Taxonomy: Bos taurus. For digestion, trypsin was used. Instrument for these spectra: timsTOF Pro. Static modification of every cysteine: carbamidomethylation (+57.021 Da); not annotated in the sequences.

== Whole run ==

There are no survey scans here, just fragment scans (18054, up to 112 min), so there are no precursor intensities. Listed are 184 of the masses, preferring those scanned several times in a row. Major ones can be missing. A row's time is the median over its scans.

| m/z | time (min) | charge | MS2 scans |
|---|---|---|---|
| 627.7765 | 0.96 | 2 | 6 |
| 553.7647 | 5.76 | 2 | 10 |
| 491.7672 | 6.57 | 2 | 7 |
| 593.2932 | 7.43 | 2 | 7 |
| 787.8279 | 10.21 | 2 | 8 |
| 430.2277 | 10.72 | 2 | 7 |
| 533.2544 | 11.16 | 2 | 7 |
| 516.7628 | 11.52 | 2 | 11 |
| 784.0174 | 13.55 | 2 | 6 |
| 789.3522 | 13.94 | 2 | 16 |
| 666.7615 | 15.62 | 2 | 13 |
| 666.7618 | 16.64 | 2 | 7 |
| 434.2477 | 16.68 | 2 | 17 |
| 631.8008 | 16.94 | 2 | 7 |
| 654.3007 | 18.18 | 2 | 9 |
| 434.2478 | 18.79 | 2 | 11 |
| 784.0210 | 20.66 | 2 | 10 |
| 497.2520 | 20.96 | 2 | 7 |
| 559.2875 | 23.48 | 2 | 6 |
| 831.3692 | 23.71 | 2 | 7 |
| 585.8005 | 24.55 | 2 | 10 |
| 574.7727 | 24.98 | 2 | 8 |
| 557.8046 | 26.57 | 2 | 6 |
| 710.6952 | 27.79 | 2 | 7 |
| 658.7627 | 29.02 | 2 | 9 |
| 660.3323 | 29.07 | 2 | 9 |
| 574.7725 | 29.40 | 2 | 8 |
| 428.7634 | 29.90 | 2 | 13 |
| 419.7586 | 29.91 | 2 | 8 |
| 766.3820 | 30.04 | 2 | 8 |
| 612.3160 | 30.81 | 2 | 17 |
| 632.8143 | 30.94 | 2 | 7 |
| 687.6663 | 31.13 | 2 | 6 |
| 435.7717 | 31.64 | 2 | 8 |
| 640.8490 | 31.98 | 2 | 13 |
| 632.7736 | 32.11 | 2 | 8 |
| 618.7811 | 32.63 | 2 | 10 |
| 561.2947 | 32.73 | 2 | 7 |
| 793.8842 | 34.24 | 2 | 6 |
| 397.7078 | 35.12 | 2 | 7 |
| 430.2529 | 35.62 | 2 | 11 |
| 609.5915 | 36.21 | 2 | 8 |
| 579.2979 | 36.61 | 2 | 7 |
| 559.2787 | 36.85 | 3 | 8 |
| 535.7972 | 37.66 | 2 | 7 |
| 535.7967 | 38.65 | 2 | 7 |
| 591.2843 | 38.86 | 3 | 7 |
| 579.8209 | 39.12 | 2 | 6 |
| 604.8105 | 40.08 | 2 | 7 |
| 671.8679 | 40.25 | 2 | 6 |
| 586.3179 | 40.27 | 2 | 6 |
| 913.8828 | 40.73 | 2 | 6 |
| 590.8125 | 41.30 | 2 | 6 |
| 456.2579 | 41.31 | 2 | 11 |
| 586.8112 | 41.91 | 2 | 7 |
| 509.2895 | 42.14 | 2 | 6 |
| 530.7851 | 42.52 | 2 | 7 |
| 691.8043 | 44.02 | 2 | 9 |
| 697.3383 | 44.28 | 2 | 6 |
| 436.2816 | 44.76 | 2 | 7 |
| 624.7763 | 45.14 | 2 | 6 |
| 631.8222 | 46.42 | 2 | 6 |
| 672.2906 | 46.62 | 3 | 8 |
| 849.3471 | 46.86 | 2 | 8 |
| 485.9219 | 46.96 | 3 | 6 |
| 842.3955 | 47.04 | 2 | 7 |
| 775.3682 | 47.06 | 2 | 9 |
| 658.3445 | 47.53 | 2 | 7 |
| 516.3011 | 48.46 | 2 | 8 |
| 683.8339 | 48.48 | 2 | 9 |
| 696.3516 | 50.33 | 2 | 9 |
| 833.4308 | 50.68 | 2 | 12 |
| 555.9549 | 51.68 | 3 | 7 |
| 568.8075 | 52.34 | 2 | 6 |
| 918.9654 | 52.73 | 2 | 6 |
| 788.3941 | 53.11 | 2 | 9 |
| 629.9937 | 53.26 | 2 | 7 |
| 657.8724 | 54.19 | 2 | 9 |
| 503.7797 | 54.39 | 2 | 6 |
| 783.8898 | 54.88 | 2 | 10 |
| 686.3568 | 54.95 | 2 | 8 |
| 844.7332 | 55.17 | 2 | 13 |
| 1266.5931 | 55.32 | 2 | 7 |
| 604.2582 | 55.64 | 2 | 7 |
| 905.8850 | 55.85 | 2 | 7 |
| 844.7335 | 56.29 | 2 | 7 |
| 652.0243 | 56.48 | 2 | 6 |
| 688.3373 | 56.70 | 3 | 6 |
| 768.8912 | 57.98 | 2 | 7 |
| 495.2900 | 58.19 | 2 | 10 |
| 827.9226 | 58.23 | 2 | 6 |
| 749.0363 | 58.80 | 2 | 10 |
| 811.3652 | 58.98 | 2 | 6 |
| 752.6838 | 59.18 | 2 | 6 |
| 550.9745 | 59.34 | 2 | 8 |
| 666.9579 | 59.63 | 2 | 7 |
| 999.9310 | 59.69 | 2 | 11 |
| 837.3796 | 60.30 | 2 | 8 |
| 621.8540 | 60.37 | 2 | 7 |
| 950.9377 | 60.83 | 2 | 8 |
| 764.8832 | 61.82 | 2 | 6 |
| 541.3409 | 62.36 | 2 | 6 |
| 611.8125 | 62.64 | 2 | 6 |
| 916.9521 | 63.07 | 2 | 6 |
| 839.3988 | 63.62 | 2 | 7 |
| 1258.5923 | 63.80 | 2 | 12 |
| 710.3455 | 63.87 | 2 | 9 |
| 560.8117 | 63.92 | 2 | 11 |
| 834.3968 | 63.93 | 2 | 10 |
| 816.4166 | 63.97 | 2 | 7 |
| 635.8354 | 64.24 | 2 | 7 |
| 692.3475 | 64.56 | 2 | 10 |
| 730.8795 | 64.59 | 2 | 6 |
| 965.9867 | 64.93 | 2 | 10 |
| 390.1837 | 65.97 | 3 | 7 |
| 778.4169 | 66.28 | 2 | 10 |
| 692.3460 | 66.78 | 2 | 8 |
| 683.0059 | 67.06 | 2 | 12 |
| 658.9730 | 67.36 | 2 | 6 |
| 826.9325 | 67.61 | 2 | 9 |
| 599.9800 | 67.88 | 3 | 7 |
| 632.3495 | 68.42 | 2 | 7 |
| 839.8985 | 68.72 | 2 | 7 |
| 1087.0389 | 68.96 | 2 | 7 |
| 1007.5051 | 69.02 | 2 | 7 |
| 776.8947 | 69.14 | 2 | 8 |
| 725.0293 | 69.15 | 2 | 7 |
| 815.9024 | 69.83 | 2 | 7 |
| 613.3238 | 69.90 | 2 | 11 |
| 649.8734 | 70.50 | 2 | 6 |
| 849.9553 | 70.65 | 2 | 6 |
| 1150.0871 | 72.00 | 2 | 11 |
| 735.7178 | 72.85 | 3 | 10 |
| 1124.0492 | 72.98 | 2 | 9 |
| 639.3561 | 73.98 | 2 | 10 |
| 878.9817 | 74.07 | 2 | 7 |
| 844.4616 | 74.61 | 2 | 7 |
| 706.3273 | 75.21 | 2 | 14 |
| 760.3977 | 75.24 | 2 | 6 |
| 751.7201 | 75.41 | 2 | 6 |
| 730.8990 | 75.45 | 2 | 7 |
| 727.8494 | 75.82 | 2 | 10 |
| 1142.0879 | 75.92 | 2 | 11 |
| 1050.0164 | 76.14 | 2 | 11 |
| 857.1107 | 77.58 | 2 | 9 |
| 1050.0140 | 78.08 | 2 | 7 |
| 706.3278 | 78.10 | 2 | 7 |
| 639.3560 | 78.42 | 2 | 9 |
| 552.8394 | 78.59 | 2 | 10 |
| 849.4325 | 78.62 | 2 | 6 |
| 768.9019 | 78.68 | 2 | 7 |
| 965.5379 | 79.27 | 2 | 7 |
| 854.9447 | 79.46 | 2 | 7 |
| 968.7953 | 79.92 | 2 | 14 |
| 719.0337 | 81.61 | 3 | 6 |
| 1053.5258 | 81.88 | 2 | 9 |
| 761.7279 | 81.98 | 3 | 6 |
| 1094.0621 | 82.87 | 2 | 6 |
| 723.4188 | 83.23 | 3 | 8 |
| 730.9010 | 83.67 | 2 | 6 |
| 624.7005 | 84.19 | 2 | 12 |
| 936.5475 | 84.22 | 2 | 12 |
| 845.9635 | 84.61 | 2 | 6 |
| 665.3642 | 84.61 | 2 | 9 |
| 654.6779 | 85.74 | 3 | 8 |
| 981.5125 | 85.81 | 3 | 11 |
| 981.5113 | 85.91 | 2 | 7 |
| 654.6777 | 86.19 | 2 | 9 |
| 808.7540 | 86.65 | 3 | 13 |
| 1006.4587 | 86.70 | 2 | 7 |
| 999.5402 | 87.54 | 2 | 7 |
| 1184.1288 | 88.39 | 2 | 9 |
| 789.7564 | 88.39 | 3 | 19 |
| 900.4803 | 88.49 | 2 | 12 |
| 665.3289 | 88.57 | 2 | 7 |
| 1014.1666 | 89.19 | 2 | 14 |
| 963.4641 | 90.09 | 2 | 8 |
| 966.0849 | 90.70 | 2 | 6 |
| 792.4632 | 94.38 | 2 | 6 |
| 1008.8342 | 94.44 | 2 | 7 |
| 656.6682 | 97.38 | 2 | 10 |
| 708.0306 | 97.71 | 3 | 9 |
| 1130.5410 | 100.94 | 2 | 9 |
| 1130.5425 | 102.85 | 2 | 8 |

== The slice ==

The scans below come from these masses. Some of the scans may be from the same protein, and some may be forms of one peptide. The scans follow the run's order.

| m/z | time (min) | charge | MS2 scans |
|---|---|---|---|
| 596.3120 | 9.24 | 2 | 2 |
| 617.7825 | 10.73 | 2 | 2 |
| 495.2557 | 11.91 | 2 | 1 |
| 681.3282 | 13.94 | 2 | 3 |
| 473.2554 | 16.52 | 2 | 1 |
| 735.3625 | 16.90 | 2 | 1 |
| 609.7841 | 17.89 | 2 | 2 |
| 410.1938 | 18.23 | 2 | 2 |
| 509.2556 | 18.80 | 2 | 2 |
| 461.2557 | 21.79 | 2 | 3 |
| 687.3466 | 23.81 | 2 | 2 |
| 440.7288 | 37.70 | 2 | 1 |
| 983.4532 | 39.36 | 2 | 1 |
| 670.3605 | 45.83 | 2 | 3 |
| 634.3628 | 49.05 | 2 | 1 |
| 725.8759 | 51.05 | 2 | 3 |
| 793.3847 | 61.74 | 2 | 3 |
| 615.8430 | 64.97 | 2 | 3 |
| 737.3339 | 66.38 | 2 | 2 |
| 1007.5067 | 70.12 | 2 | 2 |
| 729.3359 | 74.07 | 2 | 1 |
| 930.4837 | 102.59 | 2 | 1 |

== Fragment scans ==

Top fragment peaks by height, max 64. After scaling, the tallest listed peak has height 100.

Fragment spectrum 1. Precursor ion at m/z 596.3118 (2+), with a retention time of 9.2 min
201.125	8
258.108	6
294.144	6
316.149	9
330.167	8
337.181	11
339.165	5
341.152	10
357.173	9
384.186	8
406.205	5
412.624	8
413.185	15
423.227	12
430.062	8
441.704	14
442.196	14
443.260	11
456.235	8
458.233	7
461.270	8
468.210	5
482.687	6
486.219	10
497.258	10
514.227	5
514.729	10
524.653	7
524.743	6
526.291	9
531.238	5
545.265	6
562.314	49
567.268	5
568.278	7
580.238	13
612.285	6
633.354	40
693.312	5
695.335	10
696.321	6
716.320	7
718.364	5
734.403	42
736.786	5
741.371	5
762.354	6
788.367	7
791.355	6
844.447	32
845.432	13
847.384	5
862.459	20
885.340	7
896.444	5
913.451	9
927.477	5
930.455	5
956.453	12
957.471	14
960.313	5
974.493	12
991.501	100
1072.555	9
Plausible peptides:
#1 TVEQTATTVNK (99%)
Protein: U1 small nuclear ribonucleoprotein A (SNRPB2, G5E5Y0)
Ions assigned: 201.125 b2, 258.108 EQ internal, 330.167 b3, 339.165 VEQ-H2O internal, 357.173 VEQ internal, 443.260 y4-H2O, 461.270 y4, 562.314 y5, 633.354 y6, 734.403 y7, 844.447 y8-H2O, 845.432 y8-NH3, 862.459 y8, 913.451 b9-H2O, 991.501 y9, 1072.555 y10-H2O

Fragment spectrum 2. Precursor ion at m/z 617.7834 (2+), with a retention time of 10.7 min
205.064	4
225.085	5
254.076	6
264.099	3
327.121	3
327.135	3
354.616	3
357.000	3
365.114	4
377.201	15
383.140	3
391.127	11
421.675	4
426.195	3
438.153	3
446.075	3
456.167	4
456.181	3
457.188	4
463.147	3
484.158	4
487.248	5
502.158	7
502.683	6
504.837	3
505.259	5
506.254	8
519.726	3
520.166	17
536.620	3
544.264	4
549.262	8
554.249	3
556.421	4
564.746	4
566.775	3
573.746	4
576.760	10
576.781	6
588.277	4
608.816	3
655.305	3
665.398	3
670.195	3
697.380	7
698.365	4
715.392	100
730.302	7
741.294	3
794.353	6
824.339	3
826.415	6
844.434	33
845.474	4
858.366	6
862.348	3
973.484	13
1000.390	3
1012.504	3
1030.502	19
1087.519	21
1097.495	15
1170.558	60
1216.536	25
Plausible peptides:
#1 M(ox)GGEEPLQTEK (99%)
Protein: Paralemmin 3 (PALM3, A0A3Q1LZW1)
Ions assigned: 205.064 b2, 377.201 y3, 391.127 b4, 456.167 b5-CH4SO, 487.248 y8²⁺, 502.158 b5-H2O, 505.259 y4, 520.166 b5, 544.264 y10²⁺, 697.380 y6-H2O, 698.365 y6-NH3, 715.392 y6, 730.302 b7, 826.415 y7-H2O, 844.434 y7, 858.366 b8, 973.484 y8, 1012.504 y9-H2O, 1030.502 y9, 1087.519 y10

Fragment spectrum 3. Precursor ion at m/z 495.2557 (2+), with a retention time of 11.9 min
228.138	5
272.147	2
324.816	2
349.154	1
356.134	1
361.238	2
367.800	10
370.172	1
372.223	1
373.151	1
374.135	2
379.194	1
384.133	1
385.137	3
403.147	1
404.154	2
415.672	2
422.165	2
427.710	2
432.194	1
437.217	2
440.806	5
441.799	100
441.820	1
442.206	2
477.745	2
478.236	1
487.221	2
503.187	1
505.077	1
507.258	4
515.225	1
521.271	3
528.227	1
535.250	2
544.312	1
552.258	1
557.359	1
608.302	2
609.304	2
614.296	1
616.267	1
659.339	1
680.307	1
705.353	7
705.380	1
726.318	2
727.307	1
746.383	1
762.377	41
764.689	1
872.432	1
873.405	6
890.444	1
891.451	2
Plausible peptides:
#1 VQGPSCITK (99%)
Protein: Protein-arginine deiminase (PADI6, A0AAA9TGP5)
Ions assigned: 361.238 y3, 370.172 QGPS internal, 521.271 y4, 608.302 y5, 705.353 y6, 762.377 y7, 872.432 y8-H2O, 873.405 y8-NH3, 890.444 y8

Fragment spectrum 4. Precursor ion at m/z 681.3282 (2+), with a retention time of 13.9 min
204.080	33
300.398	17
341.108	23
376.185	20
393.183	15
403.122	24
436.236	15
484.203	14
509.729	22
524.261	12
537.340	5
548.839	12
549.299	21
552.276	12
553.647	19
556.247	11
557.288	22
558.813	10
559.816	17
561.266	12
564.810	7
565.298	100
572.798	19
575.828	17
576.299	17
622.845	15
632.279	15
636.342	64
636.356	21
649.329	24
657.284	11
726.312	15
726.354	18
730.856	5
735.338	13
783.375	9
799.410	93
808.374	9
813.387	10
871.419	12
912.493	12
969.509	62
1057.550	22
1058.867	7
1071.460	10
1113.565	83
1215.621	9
Plausible peptides:
#1 M(ox)TGSGIYAPHSPK (99%)
Protein: Vanin 2 (VNN2, F1N3U5)
Ions assigned: 557.288 y11²⁺, 565.298 y5, 636.342 y6, 649.329 parent-CH4SO²⁺, 726.312 b7, 799.410 y7, 912.493 y8, 969.509 y9, 1113.565 y11

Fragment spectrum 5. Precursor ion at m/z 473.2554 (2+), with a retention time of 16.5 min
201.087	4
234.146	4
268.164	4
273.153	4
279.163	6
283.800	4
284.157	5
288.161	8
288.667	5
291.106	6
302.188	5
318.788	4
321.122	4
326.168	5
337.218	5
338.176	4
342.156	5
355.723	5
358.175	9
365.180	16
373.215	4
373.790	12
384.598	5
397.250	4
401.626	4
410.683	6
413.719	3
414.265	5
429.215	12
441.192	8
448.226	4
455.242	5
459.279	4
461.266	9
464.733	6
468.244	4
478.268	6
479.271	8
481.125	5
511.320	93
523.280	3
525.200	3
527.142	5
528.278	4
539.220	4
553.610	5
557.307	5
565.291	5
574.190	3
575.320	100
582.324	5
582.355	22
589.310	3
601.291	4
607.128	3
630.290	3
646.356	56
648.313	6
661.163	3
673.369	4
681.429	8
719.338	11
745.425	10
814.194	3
Plausible peptides:
#1 EAVAPIM(ox)AK (99%)
Protein: Lysosomal thioesterase PPT2 (PPT2, Q1JQA0)
Ions assigned: 201.087 b2, 268.164 VAP internal, 288.161 y5²⁺, 358.175 PIM(ox) internal, 365.180 y3, 373.215 y7²⁺, 429.215 APIM(ox) internal, 468.244 b5, 478.268 y4, 511.320 y5-CH4SO, 575.320 y5, 582.355 y6-CH4SO, 646.356 y6, 681.429 y7-CH4SO, 745.425 y7

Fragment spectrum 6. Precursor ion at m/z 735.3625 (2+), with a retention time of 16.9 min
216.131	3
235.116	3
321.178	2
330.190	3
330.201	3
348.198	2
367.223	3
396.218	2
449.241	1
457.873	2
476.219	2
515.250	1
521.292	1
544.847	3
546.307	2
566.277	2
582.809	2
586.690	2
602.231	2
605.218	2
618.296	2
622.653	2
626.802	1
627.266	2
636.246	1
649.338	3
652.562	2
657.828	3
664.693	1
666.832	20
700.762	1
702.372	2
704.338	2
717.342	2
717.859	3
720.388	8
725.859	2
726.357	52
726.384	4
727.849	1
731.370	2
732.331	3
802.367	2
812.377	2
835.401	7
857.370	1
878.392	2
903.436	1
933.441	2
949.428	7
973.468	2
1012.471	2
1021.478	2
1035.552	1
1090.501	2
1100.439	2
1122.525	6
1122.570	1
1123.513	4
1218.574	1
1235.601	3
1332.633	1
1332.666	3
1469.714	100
Plausible peptides:
#1 HPLTADDQALSSSK (99%)
Protein: RNA uridylyltransferase (TUT7, A0A3Q1MQL4)
Ions assigned: 216.131 y2-H2O, 235.116 b2, 321.178 y3, 330.190 b3-H2O, 348.198 b3, 449.241 b4, 521.292 y5, 566.277 b11-H2O²⁺, 618.296 y12²⁺, 657.828 y13-H2O²⁺, 666.832 y13²⁺, 702.372 y7-H2O, 720.388 y7, 726.357 parent-H2O²⁺, 732.331 b7-H2O, 835.401 y8, 878.392 b8, 949.428 b9, 1021.478 y10, 1122.525 y11, 1218.574 b12-H2O, 1235.601 y12, 1332.666 y13, 1469.714 parent

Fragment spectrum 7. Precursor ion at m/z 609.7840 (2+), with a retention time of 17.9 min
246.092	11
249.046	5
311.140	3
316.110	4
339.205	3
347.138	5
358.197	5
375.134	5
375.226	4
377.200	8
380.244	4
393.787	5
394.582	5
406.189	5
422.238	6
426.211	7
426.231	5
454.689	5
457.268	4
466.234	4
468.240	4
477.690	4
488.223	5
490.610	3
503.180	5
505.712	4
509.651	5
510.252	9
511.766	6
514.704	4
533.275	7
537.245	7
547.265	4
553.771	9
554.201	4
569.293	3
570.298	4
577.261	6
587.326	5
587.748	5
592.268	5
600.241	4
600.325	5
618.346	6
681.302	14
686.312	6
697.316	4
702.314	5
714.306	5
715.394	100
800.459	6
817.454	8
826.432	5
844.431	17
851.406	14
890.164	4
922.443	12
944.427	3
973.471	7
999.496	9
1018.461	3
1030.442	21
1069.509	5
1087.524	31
Against scan 2, the neutral mass is about 16.00 Da lighter. Recurring here: scan 2's y3, y6, y7, y8 and y10. Shifted by that mass: scan 2's b4 to 375.134, b7 to 714.306.
Plausible peptides:
#1 MGGEEPLQTEK (99%)
Protein: Paralemmin 3 (PALM3, A0A3Q1LZW1)
Ions assigned: 246.092 b3, 316.110 GEE internal, 347.138 a4, 358.197 y6²⁺, 375.134 b4, 377.200 y3, 468.240 EPLQ internal, 488.223 y4-NH3, 600.325 y5-H2O, 618.346 y5, 686.312 a7, 714.306 b7, 715.394 y6, 826.432 y7-H2O, 844.431 y7, 973.471 y8, 1069.509 y10-H2O, 1087.524 y10

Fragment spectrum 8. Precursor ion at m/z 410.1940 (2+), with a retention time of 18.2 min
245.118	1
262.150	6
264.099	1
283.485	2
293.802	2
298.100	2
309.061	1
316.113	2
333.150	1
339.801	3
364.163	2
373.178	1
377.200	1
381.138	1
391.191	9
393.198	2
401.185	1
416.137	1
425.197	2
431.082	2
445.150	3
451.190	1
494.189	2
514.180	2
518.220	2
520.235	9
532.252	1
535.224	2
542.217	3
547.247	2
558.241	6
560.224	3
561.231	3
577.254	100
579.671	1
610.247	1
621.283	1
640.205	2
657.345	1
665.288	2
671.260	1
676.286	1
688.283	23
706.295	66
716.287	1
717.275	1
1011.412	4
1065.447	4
Plausible peptides:
#1 IEEADSR (75%)
Protein: Protein EFR3 homolog A (EFR3A, F1MLD7), if the peptide is right
Ions assigned: 262.150 y2, 316.113 EAD internal, 401.185 parent-H2O²⁺, 425.197 b4-H2O, 558.241 b5, 560.224 y5-NH3, 577.254 y5, 688.283 y6-H2O, 706.295 y6

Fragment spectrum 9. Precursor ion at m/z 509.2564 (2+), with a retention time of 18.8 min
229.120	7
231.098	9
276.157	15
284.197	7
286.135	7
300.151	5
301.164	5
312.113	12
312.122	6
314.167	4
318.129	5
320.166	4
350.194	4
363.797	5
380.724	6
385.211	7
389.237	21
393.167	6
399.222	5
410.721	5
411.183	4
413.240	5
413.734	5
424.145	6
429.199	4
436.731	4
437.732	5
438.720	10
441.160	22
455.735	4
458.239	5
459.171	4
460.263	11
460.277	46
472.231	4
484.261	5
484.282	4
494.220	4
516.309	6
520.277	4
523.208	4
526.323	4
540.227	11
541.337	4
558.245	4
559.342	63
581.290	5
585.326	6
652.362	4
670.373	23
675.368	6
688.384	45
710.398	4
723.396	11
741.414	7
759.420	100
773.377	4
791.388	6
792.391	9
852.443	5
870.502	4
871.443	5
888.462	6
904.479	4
Plausible peptides:
#1 EEAEVALEK (99%)
Protein: Regulator of microtubule dynamics protein 3 (RMDN3, Q1JQC5)
Ions assigned: 231.098 a2, 276.157 y2, 284.197 VAL internal, 300.151 AEV internal, 314.167 ALE internal, 389.237 y3, 413.240 EVAL internal, 429.199 EAEV internal, 441.160 b4-H2O, 459.171 b4, 460.277 y4, 540.227 b5-H2O, 541.337 y5-H2O, 559.342 y5, 670.373 y6-H2O, 688.384 y6, 741.414 y7-H2O, 759.420 y7, 871.443 y8-NH3, 888.462 y8

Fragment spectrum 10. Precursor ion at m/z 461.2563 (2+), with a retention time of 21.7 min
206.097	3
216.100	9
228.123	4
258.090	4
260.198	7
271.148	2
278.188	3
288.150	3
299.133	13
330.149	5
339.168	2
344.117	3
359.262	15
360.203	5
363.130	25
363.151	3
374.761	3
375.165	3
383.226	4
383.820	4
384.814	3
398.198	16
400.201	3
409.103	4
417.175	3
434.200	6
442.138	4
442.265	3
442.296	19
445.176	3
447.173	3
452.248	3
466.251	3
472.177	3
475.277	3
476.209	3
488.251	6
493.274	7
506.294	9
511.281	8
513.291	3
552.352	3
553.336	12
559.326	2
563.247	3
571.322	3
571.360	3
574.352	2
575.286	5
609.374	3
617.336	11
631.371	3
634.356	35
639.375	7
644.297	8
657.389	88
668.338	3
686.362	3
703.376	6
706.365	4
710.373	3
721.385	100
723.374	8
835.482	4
Plausible peptides:
#1 SLSQM(ox)VLK (99%)
Protein: Protein-arginine deiminase (PADI6, A0AAA9TGP5)
Ions assigned: 260.198 y2, 288.150 b3, 359.262 y3, 363.130 SQM(ox) internal, 375.165 QM(ox)V internal, 398.198 b4-H2O, 442.296 y4-CH4SO, 452.248 parent-H2O²⁺, 488.251 QM(ox)VL internal, 506.294 y4, 563.247 b5, 617.336 y5-NH3, 634.356 y5, 644.297 b6-H2O, 657.389 y6-CH4SO, 703.376 y6-H2O, 721.385 y6

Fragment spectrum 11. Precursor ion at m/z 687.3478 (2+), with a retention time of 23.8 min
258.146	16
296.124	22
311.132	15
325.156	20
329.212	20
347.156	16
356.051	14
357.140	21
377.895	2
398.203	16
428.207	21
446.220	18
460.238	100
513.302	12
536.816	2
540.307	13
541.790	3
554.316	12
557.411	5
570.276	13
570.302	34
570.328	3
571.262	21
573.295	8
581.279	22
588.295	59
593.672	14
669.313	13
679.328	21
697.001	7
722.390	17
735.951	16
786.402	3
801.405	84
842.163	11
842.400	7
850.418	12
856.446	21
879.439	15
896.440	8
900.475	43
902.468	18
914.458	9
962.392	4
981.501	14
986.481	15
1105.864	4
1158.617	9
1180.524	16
Plausible peptides:
#1 SEGTVVNVQPTDK (90%)
Protein: Immunoglobulin superfamily member 3 (IGSF3, F1MJ00)
Ions assigned: 258.146 GTV internal, 357.140 b4-H2O, 460.238 y4, 541.790 y10-H2O²⁺, 570.302 y11-H2O²⁺, 571.262 y5-NH3, 588.295 y5, 669.313 b7-H2O, 786.402 b8, 801.405 y7, 896.440 b9-H2O, 900.475 y8, 914.458 b9

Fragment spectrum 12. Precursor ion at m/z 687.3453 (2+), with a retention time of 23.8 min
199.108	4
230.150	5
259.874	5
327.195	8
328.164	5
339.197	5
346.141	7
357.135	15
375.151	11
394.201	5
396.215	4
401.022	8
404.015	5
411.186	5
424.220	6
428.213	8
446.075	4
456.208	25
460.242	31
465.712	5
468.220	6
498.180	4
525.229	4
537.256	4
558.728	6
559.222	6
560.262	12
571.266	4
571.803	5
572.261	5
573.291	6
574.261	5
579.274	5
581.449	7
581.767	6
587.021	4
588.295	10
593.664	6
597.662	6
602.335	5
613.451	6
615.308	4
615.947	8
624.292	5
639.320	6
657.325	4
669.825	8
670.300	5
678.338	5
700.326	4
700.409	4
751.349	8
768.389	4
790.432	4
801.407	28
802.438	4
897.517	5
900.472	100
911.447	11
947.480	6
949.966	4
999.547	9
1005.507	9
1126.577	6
The same precursor as scan 11 and at about the same time. The peaks in common include scan 11's y4, y5, y7 and y8.
Plausible peptides:
#1 SEGTVVNVQPTDK (90%)
Protein: Immunoglobulin superfamily member 3 (IGSF3, F1MJ00)
Ions assigned: 199.108 PT internal, 357.135 b4-H2O, 375.151 b4, 456.208 b5-H2O, 460.242 y4, 571.266 y5-NH3, 573.291 b6, 588.295 y5, 670.300 b7-NH3, 678.338 parent-H2O²⁺, 768.389 b8-H2O, 801.407 y7, 900.472 y8, 999.547 y9

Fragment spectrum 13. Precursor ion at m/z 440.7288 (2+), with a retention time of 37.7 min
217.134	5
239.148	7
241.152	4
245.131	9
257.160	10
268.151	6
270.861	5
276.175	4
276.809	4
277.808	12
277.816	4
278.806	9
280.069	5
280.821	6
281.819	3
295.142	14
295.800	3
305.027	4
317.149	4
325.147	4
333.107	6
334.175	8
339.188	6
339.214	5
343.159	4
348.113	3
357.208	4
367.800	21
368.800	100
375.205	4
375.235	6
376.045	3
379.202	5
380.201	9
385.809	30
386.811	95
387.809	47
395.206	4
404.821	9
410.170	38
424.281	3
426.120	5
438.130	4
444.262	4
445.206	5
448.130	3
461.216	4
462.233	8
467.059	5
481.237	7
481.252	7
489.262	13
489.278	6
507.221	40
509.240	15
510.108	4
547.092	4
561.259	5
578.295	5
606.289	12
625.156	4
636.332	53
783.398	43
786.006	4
Plausible peptides:
#1 PFFDVQK (98%)
Protein: NADH dehydrogenase [ubiquinone] iron-sulfur protein 5 (NDUFS5, Q02379)
Ions assigned: 217.134 a2, 245.131 b2, 257.160 y2-H2O, 343.159 DVQ internal, 357.208 y3-NH3, 410.170 FFD internal, 489.262 y4, 507.221 b4, 509.240 FFDV internal, 578.295 a5, 606.289 b5, 636.332 y5, 783.398 y6

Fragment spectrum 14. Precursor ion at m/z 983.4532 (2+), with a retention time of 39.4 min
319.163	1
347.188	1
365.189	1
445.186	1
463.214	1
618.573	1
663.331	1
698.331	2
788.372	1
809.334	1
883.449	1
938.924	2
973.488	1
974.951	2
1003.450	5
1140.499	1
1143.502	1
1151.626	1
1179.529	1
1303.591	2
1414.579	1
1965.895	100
Plausible peptides:
#1 SLYVAEYHSEPVEDEKA (90%)
Protein: Probable ATP-dependent RNA helicase DDX6 (DDX6, E1BDM8)
Ions assigned: 347.188 y3, 445.186 y4-NH3, 663.331 b6, 938.924 b16²⁺, 974.951 parent-NH3²⁺, 1003.450 y9, 1140.499 y10, 1179.529 b10, 1303.591 y11, 1414.579 y12-H2O, 1965.895 parent

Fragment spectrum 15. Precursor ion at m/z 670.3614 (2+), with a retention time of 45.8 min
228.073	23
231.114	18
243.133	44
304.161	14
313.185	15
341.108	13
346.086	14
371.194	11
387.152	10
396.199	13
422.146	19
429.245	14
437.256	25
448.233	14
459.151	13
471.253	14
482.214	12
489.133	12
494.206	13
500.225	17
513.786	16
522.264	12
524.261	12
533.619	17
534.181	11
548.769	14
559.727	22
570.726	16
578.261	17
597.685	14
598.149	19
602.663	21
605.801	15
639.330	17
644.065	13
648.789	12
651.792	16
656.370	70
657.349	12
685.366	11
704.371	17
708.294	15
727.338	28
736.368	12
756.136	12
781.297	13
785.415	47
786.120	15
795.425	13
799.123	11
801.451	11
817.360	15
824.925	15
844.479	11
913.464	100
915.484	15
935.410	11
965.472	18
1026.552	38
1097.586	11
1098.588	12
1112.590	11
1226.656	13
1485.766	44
Plausible peptides:
#1 LEAIQEPLAAER (99%)
Protein: Paralemmin 3 (PALM3, A0A3Q1LZW1)
Ions assigned: 243.133 b2, 304.161 y2, 313.185 AIQ internal, 371.194 IQE internal, 448.233 y8-H2O²⁺, 513.786 y9²⁺, 656.370 y6, 785.415 y7, 913.464 y8, 1026.552 y9, 1097.586 y10, 1098.588 y10 iso1, 1226.656 y11

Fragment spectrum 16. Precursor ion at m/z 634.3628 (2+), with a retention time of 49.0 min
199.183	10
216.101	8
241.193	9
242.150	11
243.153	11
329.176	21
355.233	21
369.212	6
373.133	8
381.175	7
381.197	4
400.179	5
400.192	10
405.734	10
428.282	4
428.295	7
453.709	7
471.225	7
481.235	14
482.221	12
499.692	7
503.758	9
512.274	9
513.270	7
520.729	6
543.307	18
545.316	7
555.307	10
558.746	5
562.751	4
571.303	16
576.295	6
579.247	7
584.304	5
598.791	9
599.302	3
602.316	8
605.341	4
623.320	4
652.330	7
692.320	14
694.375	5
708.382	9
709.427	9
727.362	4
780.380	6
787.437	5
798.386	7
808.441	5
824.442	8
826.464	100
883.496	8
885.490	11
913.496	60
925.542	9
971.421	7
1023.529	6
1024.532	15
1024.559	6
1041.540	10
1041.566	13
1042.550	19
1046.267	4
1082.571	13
Plausible peptides:
#1 LLQSPSVDIAPK (99%)
Protein: Sodium-coupled neutral amino acid transporter 7 (SLC38A7, A7E3U5)
Ions assigned: 199.183 a2, 355.233 b3, 400.179 QSPS internal, 428.282 y4, 512.274 y10-H2O²⁺, 543.307 y5, 708.382 b7-NH3, 808.441 y8-H2O, 826.464 y8, 913.496 y9, 1023.529 y10-H2O, 1024.532 y10-NH3, 1024.559 b10, 1041.566 y10

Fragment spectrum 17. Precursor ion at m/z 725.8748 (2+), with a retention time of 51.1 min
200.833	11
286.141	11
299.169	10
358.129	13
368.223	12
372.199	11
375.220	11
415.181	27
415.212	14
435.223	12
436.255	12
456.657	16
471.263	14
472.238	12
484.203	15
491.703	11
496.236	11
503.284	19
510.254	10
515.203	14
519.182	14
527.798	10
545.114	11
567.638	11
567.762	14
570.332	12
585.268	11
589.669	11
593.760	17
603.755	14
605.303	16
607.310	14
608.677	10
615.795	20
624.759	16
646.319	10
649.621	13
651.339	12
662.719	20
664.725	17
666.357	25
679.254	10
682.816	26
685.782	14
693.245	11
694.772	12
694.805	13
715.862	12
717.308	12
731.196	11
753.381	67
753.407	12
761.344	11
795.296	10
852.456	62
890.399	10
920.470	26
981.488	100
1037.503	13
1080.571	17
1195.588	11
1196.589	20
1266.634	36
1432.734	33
Plausible peptides:
#1 ALADVEVSYTVQR (99%)
Protein: Thimet oligopeptidase (THOP1, Q1JPJ8)
Ions assigned: 286.141 ADV internal, 415.181 ADVE internal, 503.284 y4, 666.357 y5, 753.381 y6, 852.456 y7, 981.488 y8, 1080.571 y9, 1195.588 y10, 1266.634 y11

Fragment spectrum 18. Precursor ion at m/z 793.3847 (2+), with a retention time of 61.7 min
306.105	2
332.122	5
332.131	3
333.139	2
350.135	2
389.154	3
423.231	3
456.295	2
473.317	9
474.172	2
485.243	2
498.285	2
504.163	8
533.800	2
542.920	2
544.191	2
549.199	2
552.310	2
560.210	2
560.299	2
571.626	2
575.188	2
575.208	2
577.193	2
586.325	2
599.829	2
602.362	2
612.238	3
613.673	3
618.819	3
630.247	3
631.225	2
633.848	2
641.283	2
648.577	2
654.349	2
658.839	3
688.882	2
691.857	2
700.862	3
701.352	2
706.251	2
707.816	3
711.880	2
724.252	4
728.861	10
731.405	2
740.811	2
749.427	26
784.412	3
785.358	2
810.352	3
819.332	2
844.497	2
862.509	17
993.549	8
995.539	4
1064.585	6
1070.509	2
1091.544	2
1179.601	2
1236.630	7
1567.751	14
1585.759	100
Plausible peptides:
#1 EGYGDAMLFEGLRK (99%)
Protein: Protein-arginine deiminase (PADI6, A0AAA9TGP5)
Ions assigned: 332.122 b3-H2O, 350.135 b3, 456.295 y4-NH3, 473.317 y4, 504.163 b5-H2O, 575.208 b6-H2O, 602.362 y5, 618.819 y11²⁺, 706.251 b7-H2O, 724.252 b7, 728.861 y13²⁺, 749.427 y6, 819.332 b8-H2O, 844.497 y7-H2O, 862.509 y7, 993.549 y8, 1064.585 y9, 1179.601 y10, 1236.630 y11, 1585.759 parent

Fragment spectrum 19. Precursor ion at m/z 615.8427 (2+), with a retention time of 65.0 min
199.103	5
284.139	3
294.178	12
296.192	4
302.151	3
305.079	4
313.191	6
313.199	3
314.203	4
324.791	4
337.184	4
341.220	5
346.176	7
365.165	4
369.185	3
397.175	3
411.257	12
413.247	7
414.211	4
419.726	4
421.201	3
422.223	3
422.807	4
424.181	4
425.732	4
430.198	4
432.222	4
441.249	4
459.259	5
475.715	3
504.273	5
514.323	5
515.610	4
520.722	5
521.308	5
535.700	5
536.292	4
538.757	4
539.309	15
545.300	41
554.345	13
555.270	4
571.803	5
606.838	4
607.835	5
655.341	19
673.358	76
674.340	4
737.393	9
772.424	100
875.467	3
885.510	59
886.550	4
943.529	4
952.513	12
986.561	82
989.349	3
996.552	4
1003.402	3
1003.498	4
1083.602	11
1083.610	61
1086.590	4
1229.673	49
Plausible peptides:
#1 FPTLVQLEQR (99%)
Protein: KH domain containing 3 like, subcortical maternal complex member (KHDC3L, E1BPE9)
Ions assigned: 337.184 y5²⁺, 346.176 b3, 411.257 PTLV internal, 414.211 y3-H2O, 432.222 y3, 441.249 b4-H2O, 459.259 b4, 545.300 y4, 606.838 parent-H2O²⁺, 655.341 y5-H2O, 673.358 y5, 772.424 y6, 885.510 y7, 986.561 y8, 1083.610 y9

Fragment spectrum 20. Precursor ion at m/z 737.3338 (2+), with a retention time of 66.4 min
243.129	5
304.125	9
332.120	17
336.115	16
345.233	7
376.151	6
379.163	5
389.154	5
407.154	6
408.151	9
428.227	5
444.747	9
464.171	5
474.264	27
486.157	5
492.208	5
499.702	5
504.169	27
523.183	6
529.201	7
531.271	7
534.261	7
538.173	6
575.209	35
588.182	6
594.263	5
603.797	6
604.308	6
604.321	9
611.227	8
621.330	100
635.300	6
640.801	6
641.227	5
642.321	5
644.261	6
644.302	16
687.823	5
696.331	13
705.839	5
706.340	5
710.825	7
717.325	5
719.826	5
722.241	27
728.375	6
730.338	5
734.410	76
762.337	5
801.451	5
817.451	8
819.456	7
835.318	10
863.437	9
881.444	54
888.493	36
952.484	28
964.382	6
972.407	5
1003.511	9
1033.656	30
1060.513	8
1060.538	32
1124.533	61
Relative to scan 18, the neutral mass is about 112.10 Da lighter. Moved by the same mass: that scan's y8 to 881.444 (y7 here), y9 to 952.484 (y8 here), y11 to 1124.533 (y10 here).
Plausible peptides:
#1 EGYGDAM(ox)LFEGLR (99%)
Protein: Protein-arginine deiminase (PADI6, A0AAA9TGP5)
Ions assigned: 332.120 b3-H2O, 336.115 YGD internal, 407.154 b4, 474.264 y4, 504.169 b5-H2O, 534.261 y9²⁺, 575.209 b6-H2O, 604.308 y5-NH3, 621.330 y5, 635.300 y11-H2O²⁺, 644.302 y11²⁺, 722.241 b7-H2O, 734.410 y6, 817.451 y7-CH4SO, 835.318 b8-H2O, 863.437 y7-H2O, 881.444 y7, 888.493 y8-CH4SO, 952.484 y8, 1003.511 y9-CH4SO, 1060.538 y10-CH4SO, 1124.533 y10

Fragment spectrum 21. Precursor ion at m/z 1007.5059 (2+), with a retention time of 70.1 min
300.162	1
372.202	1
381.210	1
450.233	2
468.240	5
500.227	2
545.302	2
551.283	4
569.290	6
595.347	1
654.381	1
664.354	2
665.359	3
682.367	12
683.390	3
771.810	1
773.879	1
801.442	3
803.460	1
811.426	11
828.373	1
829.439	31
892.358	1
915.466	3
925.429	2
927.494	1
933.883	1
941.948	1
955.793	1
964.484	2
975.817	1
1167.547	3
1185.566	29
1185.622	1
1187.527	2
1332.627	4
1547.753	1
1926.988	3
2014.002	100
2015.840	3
Plausible peptides:
#1 SPPSVTLFPPSTEELNGNK (90%)
Protein: IGL@ protein (IGL@, Q3T101)
Ions assigned: 381.210 PPSV internal, 450.233 b5-H2O, 468.240 b5, 545.302 y5, 551.283 b6-H2O, 569.290 b6, 654.381 a7, 664.354 b7-H2O, 682.367 b7, 773.879 y14²⁺, 801.442 a8, 811.426 b8-H2O, 829.439 b8, 915.466 y17²⁺, 1167.547 y11-H2O, 1185.566 y11, 1332.627 y12, 1926.988 y18, 2014.002 parent

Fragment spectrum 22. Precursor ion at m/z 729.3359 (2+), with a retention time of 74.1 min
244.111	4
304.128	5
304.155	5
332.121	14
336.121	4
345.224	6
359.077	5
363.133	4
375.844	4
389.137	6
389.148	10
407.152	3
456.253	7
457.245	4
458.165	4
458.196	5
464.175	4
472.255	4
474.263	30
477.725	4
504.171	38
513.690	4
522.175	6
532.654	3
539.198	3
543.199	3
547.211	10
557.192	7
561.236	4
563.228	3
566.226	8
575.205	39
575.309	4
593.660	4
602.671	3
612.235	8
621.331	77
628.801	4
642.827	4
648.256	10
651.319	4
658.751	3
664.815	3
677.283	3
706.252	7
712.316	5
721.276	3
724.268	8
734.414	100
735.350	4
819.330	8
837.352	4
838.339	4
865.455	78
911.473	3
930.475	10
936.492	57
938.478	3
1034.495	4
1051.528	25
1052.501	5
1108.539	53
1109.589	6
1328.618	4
Compared with scan 20, the neutral mass is about 16.00 Da lighter. Shared peaks include that scan's b4, y4, y5 and y6. Shifted by that mass: that scan's y7 to 865.455, y8 to 936.492, y10 to 1108.539.
Plausible peptides:
#1 EGYGDAMLFEGLR (99%)
Protein: Protein-arginine deiminase (PADI6, A0AAA9TGP5)
Ions assigned: 332.121 b3-H2O, 345.224 y3, 389.148 b4-H2O, 407.152 b4, 456.253 y4-H2O, 457.245 y4-NH3, 474.263 y4, 504.171 b5-H2O, 522.175 b5, 575.205 b6-H2O, 621.331 y5, 664.815 y12²⁺, 706.252 b7-H2O, 734.414 y6, 819.330 b8-H2O, 865.455 y7, 936.492 y8, 1034.495 y9-NH3, 1051.528 y9, 1108.539 y10, 1328.618 y12

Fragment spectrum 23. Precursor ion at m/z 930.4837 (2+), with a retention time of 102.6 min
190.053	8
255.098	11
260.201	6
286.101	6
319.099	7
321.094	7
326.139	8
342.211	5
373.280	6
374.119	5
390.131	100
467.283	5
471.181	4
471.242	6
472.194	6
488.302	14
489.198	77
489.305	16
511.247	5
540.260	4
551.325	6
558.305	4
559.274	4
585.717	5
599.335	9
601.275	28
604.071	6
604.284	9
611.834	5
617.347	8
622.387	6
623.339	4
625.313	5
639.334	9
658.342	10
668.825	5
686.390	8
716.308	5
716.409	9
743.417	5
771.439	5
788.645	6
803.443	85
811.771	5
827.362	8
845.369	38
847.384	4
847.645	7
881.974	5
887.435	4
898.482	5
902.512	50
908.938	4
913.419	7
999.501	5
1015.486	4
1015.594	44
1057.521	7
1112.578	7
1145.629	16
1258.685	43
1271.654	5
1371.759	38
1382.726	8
Plausible peptides:
#1 (ac)-M(ox)EAVLNELVSVEDLLK (99%)
Protein: Mitochondrial fission 1 protein (FIS1, Q3T0I5)
Ions assigned: 190.053 b1, 255.098 b2-CH4SO, 260.201 y2, 319.099 b2, 373.280 y3, 390.131 b3, 471.181 b4-H2O, 471.242 EDLL internal, 488.302 y4, 489.198 b4, 599.335 y5-H2O, 617.347 y5, 686.390 y12²⁺, 716.409 y6, 771.439 y14²⁺, 803.443 y7, 827.362 b7-H2O, 845.369 b7, 898.482 parent-CH4SO²⁺, 902.512 y8, 1015.594 y9, 1057.521 b9, 1258.685 y11, 1371.759 y12

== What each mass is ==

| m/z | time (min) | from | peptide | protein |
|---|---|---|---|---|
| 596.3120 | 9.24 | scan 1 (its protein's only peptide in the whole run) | TVEQTATTVNK | SNRPB2 (rests on one peptide) |
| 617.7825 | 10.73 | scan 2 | M(ox)GGEEPLQTEK | PALM3 |
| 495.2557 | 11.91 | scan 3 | VQGPSCITK | PADI6 |
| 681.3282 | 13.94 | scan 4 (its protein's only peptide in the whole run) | M(ox)TGSGIYAPHSPK | VNN2 (rests on one peptide) |
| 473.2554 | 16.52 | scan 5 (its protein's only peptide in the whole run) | EAVAPIM(ox)AK | PPT2 (rests on one peptide) |
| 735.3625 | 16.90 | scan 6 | HPLTADDQALSSSK | TUT7 |
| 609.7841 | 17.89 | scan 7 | MGGEEPLQTEK | PALM3 |
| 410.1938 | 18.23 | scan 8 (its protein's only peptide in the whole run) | IEEADSR (uncertain) | EFR3A, if the peptide is right (rests on one peptide) |
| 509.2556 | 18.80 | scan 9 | EEAEVALEK | RMDN3 |
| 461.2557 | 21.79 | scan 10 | SLSQM(ox)VLK | PADI6 |
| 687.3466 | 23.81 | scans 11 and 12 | SEGTVVNVQPTDK | IGSF3 |
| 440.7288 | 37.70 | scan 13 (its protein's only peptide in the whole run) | PFFDVQK | NDUFS5 (rests on one peptide) |
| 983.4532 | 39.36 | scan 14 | SLYVAEYHSEPVEDEKA | DDX6 |
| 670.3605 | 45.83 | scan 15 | LEAIQEPLAAER | PALM3 |
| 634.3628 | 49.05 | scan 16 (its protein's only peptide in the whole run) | LLQSPSVDIAPK | SLC38A7 (rests on one peptide) |
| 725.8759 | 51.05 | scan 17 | ALADVEVSYTVQR | THOP1 |
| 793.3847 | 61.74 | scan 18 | EGYGDAMLFEGLRK | PADI6 |
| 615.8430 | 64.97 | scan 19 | FPTLVQLEQR | KHDC3L |
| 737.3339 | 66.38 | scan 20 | EGYGDAM(ox)LFEGLR | PADI6 |
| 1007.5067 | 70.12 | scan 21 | SPPSVTLFPPSTEELNGNK | IGL@ |
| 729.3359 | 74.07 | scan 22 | EGYGDAMLFEGLR | PADI6 |
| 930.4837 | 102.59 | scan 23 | (ac)-M(ox)EAVLNELVSVEDLLK | FIS1 |

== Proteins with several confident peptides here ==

- Scans 2, 7 and 15: 2 peptides of Paralemmin 3 (PALM3, A0A3Q1LZW1). These scans cover residues 501-512 and 612-622 of its 762 residues.
- Scans 3, 10, 18, 20 and 22: 4 peptides of Protein-arginine deiminase (PADI6, A0AAA9TGP5). These scans cover residues 178-194 and 514-527 of its 688 residues.